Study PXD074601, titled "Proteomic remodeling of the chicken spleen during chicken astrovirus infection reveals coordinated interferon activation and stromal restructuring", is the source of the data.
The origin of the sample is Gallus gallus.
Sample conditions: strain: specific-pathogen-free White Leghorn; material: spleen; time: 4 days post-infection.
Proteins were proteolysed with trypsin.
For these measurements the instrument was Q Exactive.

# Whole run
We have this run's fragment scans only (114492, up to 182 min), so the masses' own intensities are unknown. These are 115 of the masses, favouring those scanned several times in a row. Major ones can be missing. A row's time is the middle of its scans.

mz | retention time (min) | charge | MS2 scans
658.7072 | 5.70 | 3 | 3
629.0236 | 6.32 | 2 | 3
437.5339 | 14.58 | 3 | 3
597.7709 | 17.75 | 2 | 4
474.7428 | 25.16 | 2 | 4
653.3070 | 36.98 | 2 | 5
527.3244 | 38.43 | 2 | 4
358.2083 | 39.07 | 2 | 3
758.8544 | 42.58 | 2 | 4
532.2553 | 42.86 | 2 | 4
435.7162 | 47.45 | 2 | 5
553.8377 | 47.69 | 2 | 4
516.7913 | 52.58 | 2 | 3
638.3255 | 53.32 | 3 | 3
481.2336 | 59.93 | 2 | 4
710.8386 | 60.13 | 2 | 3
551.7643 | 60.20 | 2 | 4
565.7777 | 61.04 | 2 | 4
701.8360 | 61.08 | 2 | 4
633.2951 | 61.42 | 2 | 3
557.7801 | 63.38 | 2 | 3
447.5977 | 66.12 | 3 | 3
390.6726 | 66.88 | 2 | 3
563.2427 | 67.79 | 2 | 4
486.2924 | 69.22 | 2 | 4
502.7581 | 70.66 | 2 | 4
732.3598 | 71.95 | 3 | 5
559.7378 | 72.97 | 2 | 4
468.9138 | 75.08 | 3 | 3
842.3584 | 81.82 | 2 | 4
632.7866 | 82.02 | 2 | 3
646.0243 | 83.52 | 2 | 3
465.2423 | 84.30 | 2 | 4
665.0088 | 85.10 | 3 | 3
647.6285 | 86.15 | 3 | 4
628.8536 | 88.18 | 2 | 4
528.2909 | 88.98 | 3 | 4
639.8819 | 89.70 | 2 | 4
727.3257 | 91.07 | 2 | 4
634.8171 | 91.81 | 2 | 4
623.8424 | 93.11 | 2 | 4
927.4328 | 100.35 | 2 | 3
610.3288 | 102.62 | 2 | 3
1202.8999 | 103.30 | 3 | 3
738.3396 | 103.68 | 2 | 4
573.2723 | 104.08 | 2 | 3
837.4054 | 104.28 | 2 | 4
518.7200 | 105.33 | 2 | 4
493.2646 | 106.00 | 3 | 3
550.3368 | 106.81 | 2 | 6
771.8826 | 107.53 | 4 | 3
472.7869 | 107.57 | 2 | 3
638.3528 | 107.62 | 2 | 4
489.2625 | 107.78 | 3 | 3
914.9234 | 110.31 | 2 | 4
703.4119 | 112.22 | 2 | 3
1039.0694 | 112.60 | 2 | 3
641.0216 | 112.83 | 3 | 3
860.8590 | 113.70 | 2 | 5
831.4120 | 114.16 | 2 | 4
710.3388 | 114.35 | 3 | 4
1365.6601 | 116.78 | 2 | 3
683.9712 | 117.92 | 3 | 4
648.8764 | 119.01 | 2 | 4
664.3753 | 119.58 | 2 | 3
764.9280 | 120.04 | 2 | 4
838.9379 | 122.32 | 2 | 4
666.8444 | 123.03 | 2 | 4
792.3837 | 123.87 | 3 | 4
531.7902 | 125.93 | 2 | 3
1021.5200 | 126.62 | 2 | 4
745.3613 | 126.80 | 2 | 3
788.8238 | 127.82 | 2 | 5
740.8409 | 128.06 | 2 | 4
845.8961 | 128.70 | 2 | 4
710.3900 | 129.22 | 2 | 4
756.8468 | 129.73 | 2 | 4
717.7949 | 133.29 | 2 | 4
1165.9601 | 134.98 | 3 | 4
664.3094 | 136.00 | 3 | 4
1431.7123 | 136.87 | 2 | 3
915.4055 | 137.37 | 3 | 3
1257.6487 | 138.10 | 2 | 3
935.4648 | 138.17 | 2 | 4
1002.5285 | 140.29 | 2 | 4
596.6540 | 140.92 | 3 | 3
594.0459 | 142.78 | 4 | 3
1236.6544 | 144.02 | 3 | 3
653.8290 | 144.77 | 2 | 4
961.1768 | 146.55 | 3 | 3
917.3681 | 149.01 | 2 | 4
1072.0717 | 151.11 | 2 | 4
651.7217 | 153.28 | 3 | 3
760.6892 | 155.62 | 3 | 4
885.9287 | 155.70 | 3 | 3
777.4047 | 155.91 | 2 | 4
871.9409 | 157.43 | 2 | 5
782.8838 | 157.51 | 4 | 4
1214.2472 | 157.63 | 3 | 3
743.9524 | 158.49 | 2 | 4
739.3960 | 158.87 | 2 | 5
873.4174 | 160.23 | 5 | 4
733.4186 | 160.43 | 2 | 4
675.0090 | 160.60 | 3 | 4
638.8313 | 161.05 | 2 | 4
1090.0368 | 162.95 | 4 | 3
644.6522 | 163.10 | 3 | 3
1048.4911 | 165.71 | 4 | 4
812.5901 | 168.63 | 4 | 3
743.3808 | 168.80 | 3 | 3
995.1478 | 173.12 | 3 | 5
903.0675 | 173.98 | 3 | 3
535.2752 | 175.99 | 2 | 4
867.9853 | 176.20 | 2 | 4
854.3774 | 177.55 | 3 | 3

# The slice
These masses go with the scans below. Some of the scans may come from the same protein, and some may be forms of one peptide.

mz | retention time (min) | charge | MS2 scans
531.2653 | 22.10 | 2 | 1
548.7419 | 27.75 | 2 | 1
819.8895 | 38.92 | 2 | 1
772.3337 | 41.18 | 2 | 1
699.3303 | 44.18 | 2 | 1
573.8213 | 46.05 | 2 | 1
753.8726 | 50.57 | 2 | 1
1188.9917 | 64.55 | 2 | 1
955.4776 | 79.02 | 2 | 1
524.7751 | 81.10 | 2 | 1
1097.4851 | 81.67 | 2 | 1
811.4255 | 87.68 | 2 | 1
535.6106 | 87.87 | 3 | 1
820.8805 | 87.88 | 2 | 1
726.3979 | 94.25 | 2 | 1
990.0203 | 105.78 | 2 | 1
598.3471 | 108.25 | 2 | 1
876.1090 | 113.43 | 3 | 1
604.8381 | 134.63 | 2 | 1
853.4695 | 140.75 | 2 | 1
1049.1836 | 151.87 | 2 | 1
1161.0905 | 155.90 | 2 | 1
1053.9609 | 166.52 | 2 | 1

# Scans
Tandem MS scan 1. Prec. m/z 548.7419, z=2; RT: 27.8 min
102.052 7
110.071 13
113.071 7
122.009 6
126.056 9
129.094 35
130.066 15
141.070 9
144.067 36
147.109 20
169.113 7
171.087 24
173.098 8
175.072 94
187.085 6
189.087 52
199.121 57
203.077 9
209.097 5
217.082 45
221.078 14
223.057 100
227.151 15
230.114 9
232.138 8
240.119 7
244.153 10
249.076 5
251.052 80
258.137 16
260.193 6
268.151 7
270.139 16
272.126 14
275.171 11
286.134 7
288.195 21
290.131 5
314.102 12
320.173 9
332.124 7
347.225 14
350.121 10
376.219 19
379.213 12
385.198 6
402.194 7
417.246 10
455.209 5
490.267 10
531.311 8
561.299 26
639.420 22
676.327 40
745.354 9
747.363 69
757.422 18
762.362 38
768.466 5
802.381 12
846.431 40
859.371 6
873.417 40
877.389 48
Peptide call: TC[Methylthio]VADANTQK, probability 0.99
Protein: Rho GTPase activating protein 45 (ARHGAP45, A0A8V1AED7)
Peak labels: 275.17 y_2; 376.22 y_3; 490.27 y_4; 561.30 y_5; 676.33 y_6; 747.36 y_7; 846.43 y_8; 251.05 b_2; 350.12 b_3; 223.06 a_2

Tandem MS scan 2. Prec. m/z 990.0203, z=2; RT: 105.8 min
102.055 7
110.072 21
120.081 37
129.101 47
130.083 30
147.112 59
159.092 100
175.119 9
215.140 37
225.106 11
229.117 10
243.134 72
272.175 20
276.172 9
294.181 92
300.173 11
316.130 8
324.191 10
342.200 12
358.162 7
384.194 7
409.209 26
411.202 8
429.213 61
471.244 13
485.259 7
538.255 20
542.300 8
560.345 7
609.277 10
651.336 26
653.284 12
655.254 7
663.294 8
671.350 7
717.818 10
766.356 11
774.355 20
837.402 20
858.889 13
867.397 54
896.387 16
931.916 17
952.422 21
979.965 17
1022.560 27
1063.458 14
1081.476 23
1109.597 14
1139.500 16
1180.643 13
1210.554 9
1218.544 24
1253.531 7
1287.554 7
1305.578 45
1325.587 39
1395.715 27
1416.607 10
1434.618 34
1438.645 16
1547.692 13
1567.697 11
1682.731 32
Peptide call: ELVELSQASPHDISNVLK, probability 0.90
Protein: Rho GTPase activating protein 45 (ARHGAP45, A0A8V1AED7)
Peak labels: 147.11 y_1; 560.35 y_5; 1022.56 y_9; 1109.60 y_10; 1180.64 y_11; 1395.72 y_13; 243.13 b_2; 342.20 b_3; 471.24 b_4; 671.35 b_6; 129.10 y_1-18; 324.19 b_3-18; 102.06 a_1; 215.14 a_2; 110.07 Imm-H

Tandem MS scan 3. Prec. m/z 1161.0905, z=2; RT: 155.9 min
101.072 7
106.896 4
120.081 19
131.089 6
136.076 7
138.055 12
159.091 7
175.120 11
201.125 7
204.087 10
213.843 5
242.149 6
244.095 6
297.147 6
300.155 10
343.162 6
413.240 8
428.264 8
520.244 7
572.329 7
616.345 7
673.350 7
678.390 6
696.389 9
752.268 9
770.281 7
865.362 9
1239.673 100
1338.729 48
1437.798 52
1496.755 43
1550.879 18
Peptide call: C[Methylthio]DFTGSLIVVPDVAQLSTPGVR via the M+1 peak, probability 0.90
Protein: DNA replication licensing factor MCM6 (RCJMB04_9i8, Q5ZKR8)
Peak labels: 175.12 y_1; 428.26 y_4; 616.35 y_6; 1239.67 y_12; 1338.73 y_13; 1437.80 y_14; 1550.88 y_15; 770.28 b_7; 752.27 b_7-18; 865.36 b_8-18; 201.13 int(SL); 242.15 int(QL); 343.16 int(STPG); 101.07 Imm-Q; 120.08 Imm-F

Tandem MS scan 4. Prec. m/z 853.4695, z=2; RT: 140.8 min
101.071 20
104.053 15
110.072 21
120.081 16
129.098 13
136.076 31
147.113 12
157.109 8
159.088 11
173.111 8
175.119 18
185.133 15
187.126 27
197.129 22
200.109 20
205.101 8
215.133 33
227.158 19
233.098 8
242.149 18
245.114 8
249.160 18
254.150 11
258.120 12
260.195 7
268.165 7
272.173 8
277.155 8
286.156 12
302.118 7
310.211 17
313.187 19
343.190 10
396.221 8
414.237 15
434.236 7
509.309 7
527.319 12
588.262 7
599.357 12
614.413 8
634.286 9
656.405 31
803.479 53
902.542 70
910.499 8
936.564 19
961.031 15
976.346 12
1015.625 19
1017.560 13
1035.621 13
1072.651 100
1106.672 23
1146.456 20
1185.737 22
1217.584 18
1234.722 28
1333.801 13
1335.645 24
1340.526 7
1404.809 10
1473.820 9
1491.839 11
Peptide call: MTSSNLGIVFGPTLLR, probability 0.99
Protein: Rho GTPase activating protein 45 (ARHGAP45, A0A8V1AED7)
Peak labels: 175.12 y_1; 656.41 y_6; 803.48 y_7; 902.54 y_8; 1015.63 y_9; 1072.65 y_10; 1185.74 y_11; 1473.82 y_14; 233.10 b_2; 634.29 b_6; 157.11 y_1-18; 302.12 b_3-18; 205.10 a_2; 104.05 Imm-M; 120.08 Imm-F

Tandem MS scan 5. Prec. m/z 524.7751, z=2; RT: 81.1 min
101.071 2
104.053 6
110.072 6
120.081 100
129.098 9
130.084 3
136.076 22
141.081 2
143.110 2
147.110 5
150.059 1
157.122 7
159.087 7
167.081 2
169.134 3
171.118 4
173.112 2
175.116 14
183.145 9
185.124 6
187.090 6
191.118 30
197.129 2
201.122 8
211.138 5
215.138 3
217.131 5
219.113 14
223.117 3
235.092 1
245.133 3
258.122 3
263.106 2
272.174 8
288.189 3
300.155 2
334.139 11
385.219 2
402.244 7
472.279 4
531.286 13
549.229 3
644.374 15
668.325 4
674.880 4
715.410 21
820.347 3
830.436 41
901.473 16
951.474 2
Peptide call: FADALENLR, probability 0.99
Protein: Rho GTPase activating protein 45 (ARHGAP45, A0A8V1AED7)
Peak labels: 175.12 y_1; 402.24 y_3; 531.29 y_4; 644.37 y_5; 715.41 y_6; 830.44 y_7; 901.47 y_8; 219.11 b_2; 334.14 b_3; 385.22 y_3-17; 191.12 a_2; 300.16 int(DAL); 120.08 Imm-F

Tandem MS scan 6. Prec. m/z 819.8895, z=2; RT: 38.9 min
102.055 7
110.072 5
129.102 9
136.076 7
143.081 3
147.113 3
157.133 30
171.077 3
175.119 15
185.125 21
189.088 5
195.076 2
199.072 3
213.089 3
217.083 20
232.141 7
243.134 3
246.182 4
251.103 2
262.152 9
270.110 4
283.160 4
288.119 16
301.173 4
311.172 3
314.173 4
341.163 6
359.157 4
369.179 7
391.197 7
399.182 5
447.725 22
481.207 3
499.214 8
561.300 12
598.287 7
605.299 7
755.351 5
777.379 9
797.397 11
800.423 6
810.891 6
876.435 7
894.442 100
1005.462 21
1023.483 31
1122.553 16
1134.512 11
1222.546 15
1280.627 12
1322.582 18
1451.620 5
Peptide call: SEAAGTVEPPGGAGPGER, probability 0.90
Protein: Endoplasmic reticulum membrane protein complex subunit 7 (EMC7, E1C0R9)
Peak labels: 175.12 y_1; 797.40 y_9; 894.44 y_10; 447.73 y_10^2; 1023.48 y_11; 1122.55 y_12; 1280.63 y_14; 217.08 b_2; 288.12 b_3; 359.16 b_4; 876.44 y_10-18; 199.07 b_2-18; 270.11 b_3-18; 499.21 b_6-18; 598.29 b_7-18; 189.09 a_2; 810.89 prec-18^2; 143.08 int(AA); 102.06 Imm-E

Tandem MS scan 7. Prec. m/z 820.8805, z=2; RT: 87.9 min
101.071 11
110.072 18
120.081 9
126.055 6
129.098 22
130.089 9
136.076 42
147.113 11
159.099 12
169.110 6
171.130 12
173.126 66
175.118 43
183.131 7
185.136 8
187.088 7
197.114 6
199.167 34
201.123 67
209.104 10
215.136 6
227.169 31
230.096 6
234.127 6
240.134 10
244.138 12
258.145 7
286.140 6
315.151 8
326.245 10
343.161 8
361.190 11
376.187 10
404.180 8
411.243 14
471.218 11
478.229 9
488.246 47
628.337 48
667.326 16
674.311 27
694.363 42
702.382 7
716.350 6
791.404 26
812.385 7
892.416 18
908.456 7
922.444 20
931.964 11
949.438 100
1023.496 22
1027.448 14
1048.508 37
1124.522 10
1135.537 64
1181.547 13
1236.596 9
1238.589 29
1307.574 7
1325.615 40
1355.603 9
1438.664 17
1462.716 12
Peptide call: GDLGYSVGAFGEPSER, probability 0.99
Protein: Rho GTPase activating protein 45 (ARHGAP45, A0A8V1AED7)
Peak labels: 175.12 y_1; 488.25 y_4; 674.31 y_6; 892.42 y_8; 949.44 y_9; 1048.51 y_10; 1135.54 y_11; 286.14 b_3; 343.16 b_4; 471.22 y_4-17; 258.15 a_3; 120.08 Imm-F; 136.08 Imm-Y

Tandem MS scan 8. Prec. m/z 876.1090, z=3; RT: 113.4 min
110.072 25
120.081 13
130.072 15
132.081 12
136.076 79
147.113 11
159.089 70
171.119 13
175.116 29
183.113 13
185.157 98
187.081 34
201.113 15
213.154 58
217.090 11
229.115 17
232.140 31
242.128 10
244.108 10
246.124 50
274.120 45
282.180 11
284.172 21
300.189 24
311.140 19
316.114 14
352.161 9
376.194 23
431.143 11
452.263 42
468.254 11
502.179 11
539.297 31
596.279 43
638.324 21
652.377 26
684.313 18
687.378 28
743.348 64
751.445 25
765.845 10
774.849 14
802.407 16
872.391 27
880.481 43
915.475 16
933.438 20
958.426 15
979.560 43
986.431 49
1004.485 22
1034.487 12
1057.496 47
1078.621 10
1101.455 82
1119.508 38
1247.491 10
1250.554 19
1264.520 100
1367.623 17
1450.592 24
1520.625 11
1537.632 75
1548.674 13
Peptide call: TDGSFVVHDVPSGSYVVEVISPAHK, probability 0.90
Protein: Endoplasmic reticulum membrane protein complex subunit 7 (EMC7, E1C0R9)
Peak labels: 147.11 y_1; 284.17 y_2; 452.26 y_4; 539.30 y_5; 652.38 y_6; 751.45 y_7; 880.48 y_8; 979.56 y_9; 1078.62 y_10; 958.43 b_9; 1057.50 b_10; 1548.67 b_15; 774.85 b_15^2; 1367.62 b_14-18; 684.31 b_14-18^2; 765.85 b_15-18^2; 282.18 int(VIS-18); 300.19 int(VIS); 352.16 int(VHD); 110.07 Imm-H; 120.08 Imm-F; 136.08 Imm-Y
Likely also present: DAEDAMDAMDGAVLDGR, charge 2, m/z 876.36; its peaks: 232.14 y_2; 316.11 b_3; 431.14 b_4; 502.18 b_5; 687.38 y_7; 802.41 y_8; 1004.49 y_10; 1119.51 y_11; 1250.55 y_12

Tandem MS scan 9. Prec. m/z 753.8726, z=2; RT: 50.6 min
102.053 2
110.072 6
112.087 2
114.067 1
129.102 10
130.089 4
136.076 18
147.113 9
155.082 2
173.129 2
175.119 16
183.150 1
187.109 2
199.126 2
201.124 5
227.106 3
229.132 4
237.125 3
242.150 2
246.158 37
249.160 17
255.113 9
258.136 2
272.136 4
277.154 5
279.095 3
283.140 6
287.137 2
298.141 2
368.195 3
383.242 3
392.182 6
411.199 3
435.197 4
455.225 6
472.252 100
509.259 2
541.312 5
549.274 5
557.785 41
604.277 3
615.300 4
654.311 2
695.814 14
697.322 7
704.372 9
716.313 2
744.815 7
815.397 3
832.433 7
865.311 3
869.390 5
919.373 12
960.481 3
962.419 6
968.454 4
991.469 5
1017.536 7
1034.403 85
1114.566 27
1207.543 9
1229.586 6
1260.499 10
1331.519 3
Peptide call: LYDPGQQYASHVK via the M+1 peak, probability 0.99
Protein: Rho GTPase activating protein 45 (ARHGAP45, A0A8V1AED7)
Peak labels: 147.11 y_1; 383.24 y_3; 541.31 y_5; 704.37 y_6; 832.43 y_7; 960.48 y_8; 509.26 y_9^2; 1114.57 y_10; 557.79 y_10^2; 1229.59 y_11; 615.30 y_11^2; 277.15 b_2; 392.18 b_3; 129.10 y_1-18; 130.09 y_1-17; 815.40 y_7-17; 549.27 y_10-17^2; 249.16 a_2; 283.14 int(PGQ); 411.20 int(PGQQ); 110.07 Imm-H; 136.08 Imm-Y

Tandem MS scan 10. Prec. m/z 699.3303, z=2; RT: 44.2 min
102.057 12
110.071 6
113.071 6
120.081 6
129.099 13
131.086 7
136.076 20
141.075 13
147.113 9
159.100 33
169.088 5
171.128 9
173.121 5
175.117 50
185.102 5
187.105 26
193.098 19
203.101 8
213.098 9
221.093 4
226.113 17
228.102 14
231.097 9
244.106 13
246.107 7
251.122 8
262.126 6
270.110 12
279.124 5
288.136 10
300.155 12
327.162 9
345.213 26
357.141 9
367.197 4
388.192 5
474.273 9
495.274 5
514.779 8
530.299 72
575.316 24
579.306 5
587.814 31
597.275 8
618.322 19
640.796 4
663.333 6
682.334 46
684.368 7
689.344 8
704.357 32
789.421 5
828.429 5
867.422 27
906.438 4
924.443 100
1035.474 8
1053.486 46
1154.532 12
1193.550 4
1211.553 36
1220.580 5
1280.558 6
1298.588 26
Peptide call: VSGTEGYETEGIR, probability 0.99
Protein: DNA replication licensing factor MCM6 (RCJMB04_9i8, Q5ZKR8)
Peak labels: 175.12 y_1; 575.32 y_5; 704.36 y_6; 867.42 y_7; 924.44 y_8; 1053.49 y_9; 1154.53 y_10; 1211.55 y_11; 1298.59 y_12; 187.11 b_2; 906.44 y_8-18; 1035.47 y_9-18; 1193.55 y_11-18; 597.28 y_11-18^2; 640.80 y_12-18^2; 193.10 int(GY-28); 203.10 int(TE-28); 221.09 int(GY); 231.10 int(TE); 246.11 int(SGT); 300.16 int(EGI); 136.08 Imm-Y

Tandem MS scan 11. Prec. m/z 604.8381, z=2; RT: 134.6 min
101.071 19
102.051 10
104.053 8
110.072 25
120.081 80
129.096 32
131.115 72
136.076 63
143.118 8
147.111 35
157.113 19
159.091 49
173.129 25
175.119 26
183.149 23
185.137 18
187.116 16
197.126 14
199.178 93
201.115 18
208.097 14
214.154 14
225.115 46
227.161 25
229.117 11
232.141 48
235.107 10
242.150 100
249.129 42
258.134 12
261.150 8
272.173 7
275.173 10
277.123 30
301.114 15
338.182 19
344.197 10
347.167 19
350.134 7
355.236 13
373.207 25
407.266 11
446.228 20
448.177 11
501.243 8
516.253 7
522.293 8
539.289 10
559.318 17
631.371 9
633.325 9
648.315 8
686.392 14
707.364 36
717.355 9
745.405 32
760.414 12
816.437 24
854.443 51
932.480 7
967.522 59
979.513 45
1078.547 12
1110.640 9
Peptide call: LQLFGQDFLK, probability 0.99
Protein: Rho GTPase activating protein 45 (ARHGAP45, A0A8V1AED7)
Peak labels: 147.11 y_1; 407.27 y_3; 522.29 y_4; 707.36 y_6; 854.44 y_7; 967.52 y_8; 242.15 b_2; 355.24 b_3; 559.32 b_5; 633.33 y_5-17; 1078.55 y_9-17; 539.29 y_9-18^2; 214.15 a_2; 301.11 int(GQD); 101.07 Imm-Q; 120.08 Imm-F

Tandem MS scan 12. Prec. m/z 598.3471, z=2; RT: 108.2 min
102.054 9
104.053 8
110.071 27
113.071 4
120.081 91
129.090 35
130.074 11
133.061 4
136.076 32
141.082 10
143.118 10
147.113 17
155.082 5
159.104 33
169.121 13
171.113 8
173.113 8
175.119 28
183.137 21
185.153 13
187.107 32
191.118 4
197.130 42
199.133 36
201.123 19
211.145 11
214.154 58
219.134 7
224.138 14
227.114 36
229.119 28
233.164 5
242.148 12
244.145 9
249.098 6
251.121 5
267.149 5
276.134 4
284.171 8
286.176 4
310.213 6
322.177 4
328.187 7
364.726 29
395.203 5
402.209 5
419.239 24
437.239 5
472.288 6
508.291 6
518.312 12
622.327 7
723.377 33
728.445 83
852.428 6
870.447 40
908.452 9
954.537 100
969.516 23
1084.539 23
Peptide call: QLPEPIVPFR, probability 0.95
Protein: Rho GTPase activating protein 45 (ARHGAP45, A0A8V1AED7)
Peak labels: 175.12 y_1; 419.24 y_3; 518.31 y_4; 728.45 y_6; 364.73 y_6^2; 954.54 y_8; 242.15 b_2; 402.21 y_3-17; 224.14 b_2-18; 322.18 b_3-17; 214.15 a_2; 310.21 int(PIV); 437.24 int(LPEP); 102.05 Imm-E; 120.08 Imm-F

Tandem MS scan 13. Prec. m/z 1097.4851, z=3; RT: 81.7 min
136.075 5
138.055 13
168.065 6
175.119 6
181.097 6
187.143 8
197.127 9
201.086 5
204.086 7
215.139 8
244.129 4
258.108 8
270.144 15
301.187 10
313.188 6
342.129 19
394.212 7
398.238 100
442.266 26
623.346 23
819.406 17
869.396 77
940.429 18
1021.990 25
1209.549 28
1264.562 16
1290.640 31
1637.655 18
Peptide call: LTAEGSEFSADREEDTPDEPTAAPC[Methylthio]PQPPGK via the M+2 peak, probability 0.60; else another sequence or form, probability 0.40
Protein: Rho GTPase activating protein 45 (ARHGAP45, A0A8V1AED7), if the peptide is right
Peak labels: 301.19 y_3; 398.24 y_4; 623.35 y_6; 869.40 y_8; 940.43 y_9; 1209.55 y_12; 215.14 b_2; 1264.56 b_12; 1637.66 b_15; 197.13 b_2-18; 187.14 a_2; 201.09 int(AE); 244.13 int(TAA); 258.11 int(AEG); 270.14 int(PTA); 342.13 int(PDE)

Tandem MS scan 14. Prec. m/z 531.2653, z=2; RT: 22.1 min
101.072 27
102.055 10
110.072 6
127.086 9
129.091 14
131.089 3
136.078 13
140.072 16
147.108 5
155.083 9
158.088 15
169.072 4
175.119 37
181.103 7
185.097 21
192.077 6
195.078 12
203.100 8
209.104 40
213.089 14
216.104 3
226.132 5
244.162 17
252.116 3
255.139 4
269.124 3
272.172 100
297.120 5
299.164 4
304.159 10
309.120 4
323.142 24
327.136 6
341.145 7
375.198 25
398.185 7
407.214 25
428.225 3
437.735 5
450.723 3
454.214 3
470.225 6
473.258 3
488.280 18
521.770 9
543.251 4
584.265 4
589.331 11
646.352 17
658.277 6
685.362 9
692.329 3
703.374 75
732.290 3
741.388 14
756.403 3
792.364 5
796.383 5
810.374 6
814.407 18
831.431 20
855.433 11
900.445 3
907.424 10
Peptide call: ETQGGTLAER, probability 0.99
Protein: Rho GTPase activating protein 45 (ARHGAP45, A0A8V1AED7)
Peak labels: 175.12 y_1; 304.16 y_2; 375.20 y_3; 488.28 y_4; 589.33 y_5; 646.35 y_6; 703.37 y_7; 831.43 y_8; 685.36 y_7-18; 814.41 y_8-17; 407.21 y_8-18^2; 213.09 b_2-18; 341.15 b_3-18; 102.06 a_1; 203.10 a_2; 101.07 Imm-Q

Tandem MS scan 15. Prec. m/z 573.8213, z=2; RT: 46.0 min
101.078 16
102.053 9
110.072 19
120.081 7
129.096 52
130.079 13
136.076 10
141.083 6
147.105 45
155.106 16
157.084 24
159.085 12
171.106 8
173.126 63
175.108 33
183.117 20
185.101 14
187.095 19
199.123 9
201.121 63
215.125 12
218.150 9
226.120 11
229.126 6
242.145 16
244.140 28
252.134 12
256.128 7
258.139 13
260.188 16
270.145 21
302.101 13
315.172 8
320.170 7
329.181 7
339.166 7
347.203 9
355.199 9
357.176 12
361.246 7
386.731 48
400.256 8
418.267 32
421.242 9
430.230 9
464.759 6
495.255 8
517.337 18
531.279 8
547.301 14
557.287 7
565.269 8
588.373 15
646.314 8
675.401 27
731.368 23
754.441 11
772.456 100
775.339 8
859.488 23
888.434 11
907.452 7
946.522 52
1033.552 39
Peptide call: LSSSPSAVGTLK, probability 0.99
Protein: Rho GTPase activating protein 45 (ARHGAP45, A0A8V1AED7)
Peak labels: 361.25 y_3; 418.27 y_4; 517.34 y_5; 588.37 y_6; 675.40 y_7; 772.46 y_8; 386.73 y_8^2; 859.49 y_9; 946.52 y_10; 1033.55 y_11; 201.12 b_2; 400.26 y_4-18; 754.44 y_8-18; 421.24 y_9-18^2; 464.76 y_10-18^2; 270.15 b_3-18; 357.18 b_4-18; 173.13 a_2; 256.13 int(PSA); 329.18 int(AVGT); 355.20 int(PSAV)

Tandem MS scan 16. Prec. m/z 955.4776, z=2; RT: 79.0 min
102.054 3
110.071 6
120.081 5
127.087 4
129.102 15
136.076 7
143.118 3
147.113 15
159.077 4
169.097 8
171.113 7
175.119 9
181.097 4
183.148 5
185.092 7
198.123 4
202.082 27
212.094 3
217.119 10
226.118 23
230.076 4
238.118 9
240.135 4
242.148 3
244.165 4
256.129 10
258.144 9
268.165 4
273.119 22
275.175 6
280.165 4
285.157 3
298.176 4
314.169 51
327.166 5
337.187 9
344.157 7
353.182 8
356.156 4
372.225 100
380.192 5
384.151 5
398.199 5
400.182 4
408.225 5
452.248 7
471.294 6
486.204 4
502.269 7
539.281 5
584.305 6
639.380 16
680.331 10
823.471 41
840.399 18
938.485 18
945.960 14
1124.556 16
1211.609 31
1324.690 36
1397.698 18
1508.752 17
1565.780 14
Peptide call: NSAAGPTVSWDPSPAVPQK via the M+1 peak, probability 0.99
Protein: Alpha-1-syntrophin (SNTA1, A0A8V0ZGJ3)
Peak labels: 147.11 y_1; 275.18 y_2; 372.23 y_3; 471.29 y_4; 639.38 y_6; 823.47 y_8; 938.49 y_9; 1124.56 y_10; 1211.61 y_11; 1508.75 y_14; 1565.78 y_15; 202.08 b_2; 273.12 b_3; 344.16 b_4; 129.10 y_1-18; 258.14 y_2-17; 384.15 b_5-17; 680.33 b_8-18; 945.96 prec-18^2; 143.12 int(AV-28); 159.08 int(SA); 169.10 int(PA); 171.11 int(AV); 185.09 int(PS); 198.12 int(PQ-28); 226.12 int(PQ); 238.12 int(GPT-18); 256.13 int(GPT); 268.17 int(PAV); 280.17 int(PTV-18); 298.18 int(PTV); 327.17 int(AGPT); 353.18 int(PSPA); 452.25 int(PSPAV)

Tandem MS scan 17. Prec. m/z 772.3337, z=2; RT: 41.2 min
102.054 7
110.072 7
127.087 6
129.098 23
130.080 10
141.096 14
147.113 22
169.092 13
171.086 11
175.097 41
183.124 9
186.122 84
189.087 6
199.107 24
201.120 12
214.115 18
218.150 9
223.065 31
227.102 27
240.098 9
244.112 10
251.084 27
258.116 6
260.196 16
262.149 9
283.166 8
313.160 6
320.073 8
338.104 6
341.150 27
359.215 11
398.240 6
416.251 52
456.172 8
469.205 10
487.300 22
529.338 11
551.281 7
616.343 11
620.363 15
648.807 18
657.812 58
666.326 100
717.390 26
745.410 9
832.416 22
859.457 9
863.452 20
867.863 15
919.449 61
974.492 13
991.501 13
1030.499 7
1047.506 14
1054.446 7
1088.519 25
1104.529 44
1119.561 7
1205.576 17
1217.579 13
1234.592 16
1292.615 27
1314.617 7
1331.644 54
Peptide call: TC[Methylthio]STGQSDTEGAALR via the M+1 peak, probability 0.99
Protein: Rho GTPase activating protein 45 (ARHGAP45, A0A8V1AED7)
Peak labels: 487.30 y_5; 616.34 y_6; 717.39 y_7; 832.42 y_8; 919.45 y_9; 1047.51 y_10; 1104.53 y_11; 1205.58 y_12; 1292.62 y_13; 320.07 b_3-18; 102.05 Imm-E

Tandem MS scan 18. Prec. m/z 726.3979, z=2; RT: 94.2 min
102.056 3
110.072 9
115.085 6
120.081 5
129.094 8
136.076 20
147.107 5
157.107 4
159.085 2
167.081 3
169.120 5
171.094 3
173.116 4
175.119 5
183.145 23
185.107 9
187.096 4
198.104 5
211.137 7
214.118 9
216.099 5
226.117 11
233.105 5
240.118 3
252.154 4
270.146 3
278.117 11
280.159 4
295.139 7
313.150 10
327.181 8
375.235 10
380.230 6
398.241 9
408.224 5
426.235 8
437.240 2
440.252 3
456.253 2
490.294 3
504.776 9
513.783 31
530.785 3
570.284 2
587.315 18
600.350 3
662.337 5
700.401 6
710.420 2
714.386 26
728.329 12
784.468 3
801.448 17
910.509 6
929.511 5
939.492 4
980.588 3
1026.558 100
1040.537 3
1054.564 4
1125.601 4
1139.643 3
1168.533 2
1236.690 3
Peptide call: AGSPIPQTLPDLSR, probability 0.99
Protein: Rho GTPase activating protein 45 (ARHGAP45, A0A8V1AED7)
Peak labels: 175.12 y_1; 375.24 y_3; 587.32 y_5; 700.40 y_6; 801.45 y_7; 929.51 y_8; 1026.56 y_9; 513.78 y_9^2; 1139.64 y_10; 1236.69 y_11; 216.10 b_3; 313.15 b_4; 426.24 b_5; 157.11 y_1-18; 570.28 y_5-17; 456.25 y_8-18^2; 504.78 y_9-18^2; 295.14 b_4-18; 408.22 b_5-18; 398.24 a_5; 226.12 int(PQ); 440.25 int(IPQT)

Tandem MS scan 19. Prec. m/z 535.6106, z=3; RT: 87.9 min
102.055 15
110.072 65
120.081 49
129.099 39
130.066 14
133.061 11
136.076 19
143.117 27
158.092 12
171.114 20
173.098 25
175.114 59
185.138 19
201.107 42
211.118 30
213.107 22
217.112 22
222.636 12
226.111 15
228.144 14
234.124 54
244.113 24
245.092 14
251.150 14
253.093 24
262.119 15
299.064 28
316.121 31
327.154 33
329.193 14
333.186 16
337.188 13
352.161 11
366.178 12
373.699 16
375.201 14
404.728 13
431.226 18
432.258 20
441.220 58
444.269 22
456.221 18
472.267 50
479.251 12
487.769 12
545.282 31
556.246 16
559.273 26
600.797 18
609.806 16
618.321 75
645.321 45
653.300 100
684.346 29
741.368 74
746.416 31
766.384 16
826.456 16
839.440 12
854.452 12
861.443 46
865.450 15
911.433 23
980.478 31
Peptide call: unassigned
A peptide near this m/z would explain some peaks: ARPFPDGLAEDIDKGEVSAR, charge 4, m/z 536.53; its peaks: 228.14 b_2; 333.19 y_3; 432.26 y_4; 472.27 b_4; 618.32 y_6; 684.35 b_6; 741.37 b_7; 746.42 y_7; 854.45 b_8; 861.44 y_8

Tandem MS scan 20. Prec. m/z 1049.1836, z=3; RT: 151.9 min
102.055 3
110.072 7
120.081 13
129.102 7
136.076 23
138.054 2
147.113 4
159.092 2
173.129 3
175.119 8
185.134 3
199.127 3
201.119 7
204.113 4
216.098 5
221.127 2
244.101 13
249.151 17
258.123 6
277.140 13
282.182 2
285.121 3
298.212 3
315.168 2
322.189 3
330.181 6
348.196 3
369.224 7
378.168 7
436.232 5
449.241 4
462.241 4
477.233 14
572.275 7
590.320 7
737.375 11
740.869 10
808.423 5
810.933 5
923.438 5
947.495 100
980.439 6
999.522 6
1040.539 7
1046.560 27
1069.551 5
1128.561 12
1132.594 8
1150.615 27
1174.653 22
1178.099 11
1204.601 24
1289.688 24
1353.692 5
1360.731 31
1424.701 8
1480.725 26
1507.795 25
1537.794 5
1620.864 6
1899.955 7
Peptide call: unknown
A peptide near this m/z would explain some peaks: VTFELFADKVPITAENFR, charge 2, m/z 1049.05; its peaks: 175.12 y_1; 322.19 y_2; 436.23 y_3; 477.23 b_4; 590.32 b_5; 808.42 b_7; 947.50 y_8; 1046.56 y_9; 1150.62 b_10; 1174.65 y_10; 1289.69 y_11; 1360.73 y_12; 1507.80 y_13; 1620.86 y_14

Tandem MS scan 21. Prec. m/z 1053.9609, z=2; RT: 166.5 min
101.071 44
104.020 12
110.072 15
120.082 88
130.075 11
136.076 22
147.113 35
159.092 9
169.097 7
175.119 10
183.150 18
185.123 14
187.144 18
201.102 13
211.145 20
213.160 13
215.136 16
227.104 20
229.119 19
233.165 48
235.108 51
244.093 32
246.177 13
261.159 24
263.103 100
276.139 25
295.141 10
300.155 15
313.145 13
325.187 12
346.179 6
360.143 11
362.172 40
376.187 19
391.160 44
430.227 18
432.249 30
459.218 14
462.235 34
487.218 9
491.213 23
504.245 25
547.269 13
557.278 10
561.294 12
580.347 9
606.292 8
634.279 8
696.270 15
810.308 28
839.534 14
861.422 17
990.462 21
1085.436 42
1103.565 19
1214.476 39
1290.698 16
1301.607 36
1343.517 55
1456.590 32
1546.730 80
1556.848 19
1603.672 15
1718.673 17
Peptide call: LFQDFLEEFQNC[Methylthio]DGEVK, probability 0.99
Protein: DNA replication licensing factor MCM6 (RCJMB04_9i8, Q5ZKR8)
Peak labels: 147.11 y_1; 246.18 y_2; 432.25 y_4; 547.27 y_5; 696.27 y_6; 810.31 y_7; 1085.44 y_9; 1214.48 y_10; 1343.52 y_11; 1456.59 y_12; 1603.67 y_13; 1718.67 y_14; 261.16 b_2; 504.25 b_4; 487.22 b_4-17; 634.28 b_5-17; 233.17 a_2; 376.19 int(DFL); 391.16 int(FQD); 101.07 Imm-Q; 120.08 Imm-F
Likely also present: DFVEAPSQMLENWVWEK, charge 2, m/z 1054.50; its peaks: 263.10 b_2; 362.17 b_3; 462.24 y_3; 491.21 b_4; 861.42 y_6; 990.46 y_7; 1546.73 y_12

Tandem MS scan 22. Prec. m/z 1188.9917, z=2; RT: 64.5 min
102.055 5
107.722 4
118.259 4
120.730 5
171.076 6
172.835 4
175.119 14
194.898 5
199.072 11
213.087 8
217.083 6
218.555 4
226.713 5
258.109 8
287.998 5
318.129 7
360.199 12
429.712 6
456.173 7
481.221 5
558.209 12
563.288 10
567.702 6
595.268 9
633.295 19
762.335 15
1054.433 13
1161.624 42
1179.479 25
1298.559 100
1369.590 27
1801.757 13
Peptide call: QESETSTDEAPFYEEGSEGQR via the M+1 peak, probability 0.90
Protein: Rho GTPase activating protein 45 (ARHGAP45, A0A8V1AED7)
Peak labels: 175.12 y_1; 360.20 y_3; 633.30 y_6; 762.34 y_7; 1054.43 y_9; 1298.56 y_11; 1369.59 y_12; 1801.76 y_16; 258.11 b_2; 456.17 b_4-18; 558.21 b_5-17; 1179.48 prec-18^2; 199.07 int(ES-18); 217.08 int(ES); 318.13 int(SET); 102.06 Imm-E

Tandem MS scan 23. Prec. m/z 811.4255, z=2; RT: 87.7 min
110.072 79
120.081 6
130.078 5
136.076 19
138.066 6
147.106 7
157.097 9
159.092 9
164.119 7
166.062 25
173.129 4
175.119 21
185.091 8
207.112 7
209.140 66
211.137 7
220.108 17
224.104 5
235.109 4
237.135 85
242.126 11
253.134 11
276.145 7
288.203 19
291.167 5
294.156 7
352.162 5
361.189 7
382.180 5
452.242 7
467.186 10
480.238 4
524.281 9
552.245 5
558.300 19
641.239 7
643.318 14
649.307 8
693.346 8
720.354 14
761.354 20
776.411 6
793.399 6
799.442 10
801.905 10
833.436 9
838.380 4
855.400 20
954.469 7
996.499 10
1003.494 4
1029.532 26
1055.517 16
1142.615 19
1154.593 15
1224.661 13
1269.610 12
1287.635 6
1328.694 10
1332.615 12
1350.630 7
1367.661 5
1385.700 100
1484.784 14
Peptide call: HVGWLTEQLPGAGTR, probability 0.99
Protein: Alpha-1-syntrophin (SNTA1, A0A8V0ZGJ3)
Peak labels: 175.12 y_1; 558.30 y_6; 799.44 y_8; 1029.53 y_10; 1142.62 y_11; 1328.69 y_12; 1484.78 y_14; 237.14 b_2; 294.16 b_3; 480.24 b_4; 276.15 b_3-18; 209.14 a_2; 452.24 a_4; 157.10 int(VG); 110.07 Imm-H; 159.09 Imm-W
Likely also present: YAPSGFYIASGDVSGK, charge 2, m/z 809.89; its peaks: 235.11 b_2; 291.17 y_3; 720.35 y_8; 833.44 y_9; 996.50 y_10

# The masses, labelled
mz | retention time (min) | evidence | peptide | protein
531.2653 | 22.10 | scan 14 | ETQGGTLAER | ARHGAP45
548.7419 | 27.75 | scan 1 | TC[Methylthio]VADANTQK | ARHGAP45
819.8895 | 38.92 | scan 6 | SEAAGTVEPPGGAGPGER | EMC7
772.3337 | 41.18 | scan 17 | TC[Methylthio]STGQSDTEGAALR via the M+1 peak | ARHGAP45
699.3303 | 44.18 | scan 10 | VSGTEGYETEGIR | DNA replication licensing factor MCM6 (Q5ZKR8)
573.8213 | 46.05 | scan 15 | LSSSPSAVGTLK | ARHGAP45
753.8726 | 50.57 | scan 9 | LYDPGQQYASHVK via the M+1 peak | ARHGAP45
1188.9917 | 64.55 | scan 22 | QESETSTDEAPFYEEGSEGQR via the M+1 peak | ARHGAP45
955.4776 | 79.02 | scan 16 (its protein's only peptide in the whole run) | NSAAGPTVSWDPSPAVPQK via the M+1 peak | SNTA1 (rests on one peptide)
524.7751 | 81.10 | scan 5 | FADALENLR | ARHGAP45
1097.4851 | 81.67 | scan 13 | LTAEGSEFSADREEDTPDEPTAAPC[Methylthio]PQPPGK via the M+2 peak (uncertain) | ARHGAP45, if the peptide is right
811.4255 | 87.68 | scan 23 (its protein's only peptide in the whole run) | HVGWLTEQLPGAGTR | SNTA1 (rests on one peptide)
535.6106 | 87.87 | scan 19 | no label | -
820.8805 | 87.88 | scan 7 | GDLGYSVGAFGEPSER | ARHGAP45
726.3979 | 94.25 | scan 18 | AGSPIPQTLPDLSR | ARHGAP45
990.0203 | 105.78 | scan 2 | ELVELSQASPHDISNVLK | ARHGAP45
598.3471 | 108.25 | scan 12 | QLPEPIVPFR | ARHGAP45
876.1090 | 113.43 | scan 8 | TDGSFVVHDVPSGSYVVEVISPAHK | EMC7
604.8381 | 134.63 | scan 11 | LQLFGQDFLK | ARHGAP45
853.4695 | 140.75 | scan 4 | MTSSNLGIVFGPTLLR | ARHGAP45
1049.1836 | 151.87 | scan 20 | no label | -
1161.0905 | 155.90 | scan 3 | C[Methylthio]DFTGSLIVVPDVAQLSTPGVR via the M+1 peak | DNA replication licensing factor MCM6 (Q5ZKR8)
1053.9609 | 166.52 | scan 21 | LFQDFLEEFQNC[Methylthio]DGEVK | DNA replication licensing factor MCM6 (Q5ZKR8)

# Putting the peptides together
- Scans 1, 2, 4, 5, 7, 9, 11, 12, 14, 15, 17, 18 and 22: 13 peptides of Rho GTPase activating protein 45 (ARHGAP45, A0A8V1AED7). These scans cover residues 21-34, 53-64, 124-132, 467-476, 532-544, 606-615, 723-732, 784-801, 806-815, 897-912, 984-999, 1022-1042 and 1045-1059 of its 1079 residues. Scan 13 may belong here too.
- Scans 3, 10 and 21: 3 peptides of DNA replication licensing factor MCM6 (RCJMB04_9i8, Q5ZKR8). These scans cover residues 30-46, 243-264 and 271-283 of its 825 residues.
- Scans 6 and 8: 2 peptides of Endoplasmic reticulum membrane protein complex subunit 7 (EMC7, E1C0R9). These scans cover residues 31-48 and 84-108 of its 246 residues.
- Scans 16 and 23: 2 peptides of Alpha-1-syntrophin (SNTA1, A0A8V0ZGJ3). These scans cover residues 162-180 and 275-289 of its 578 residues.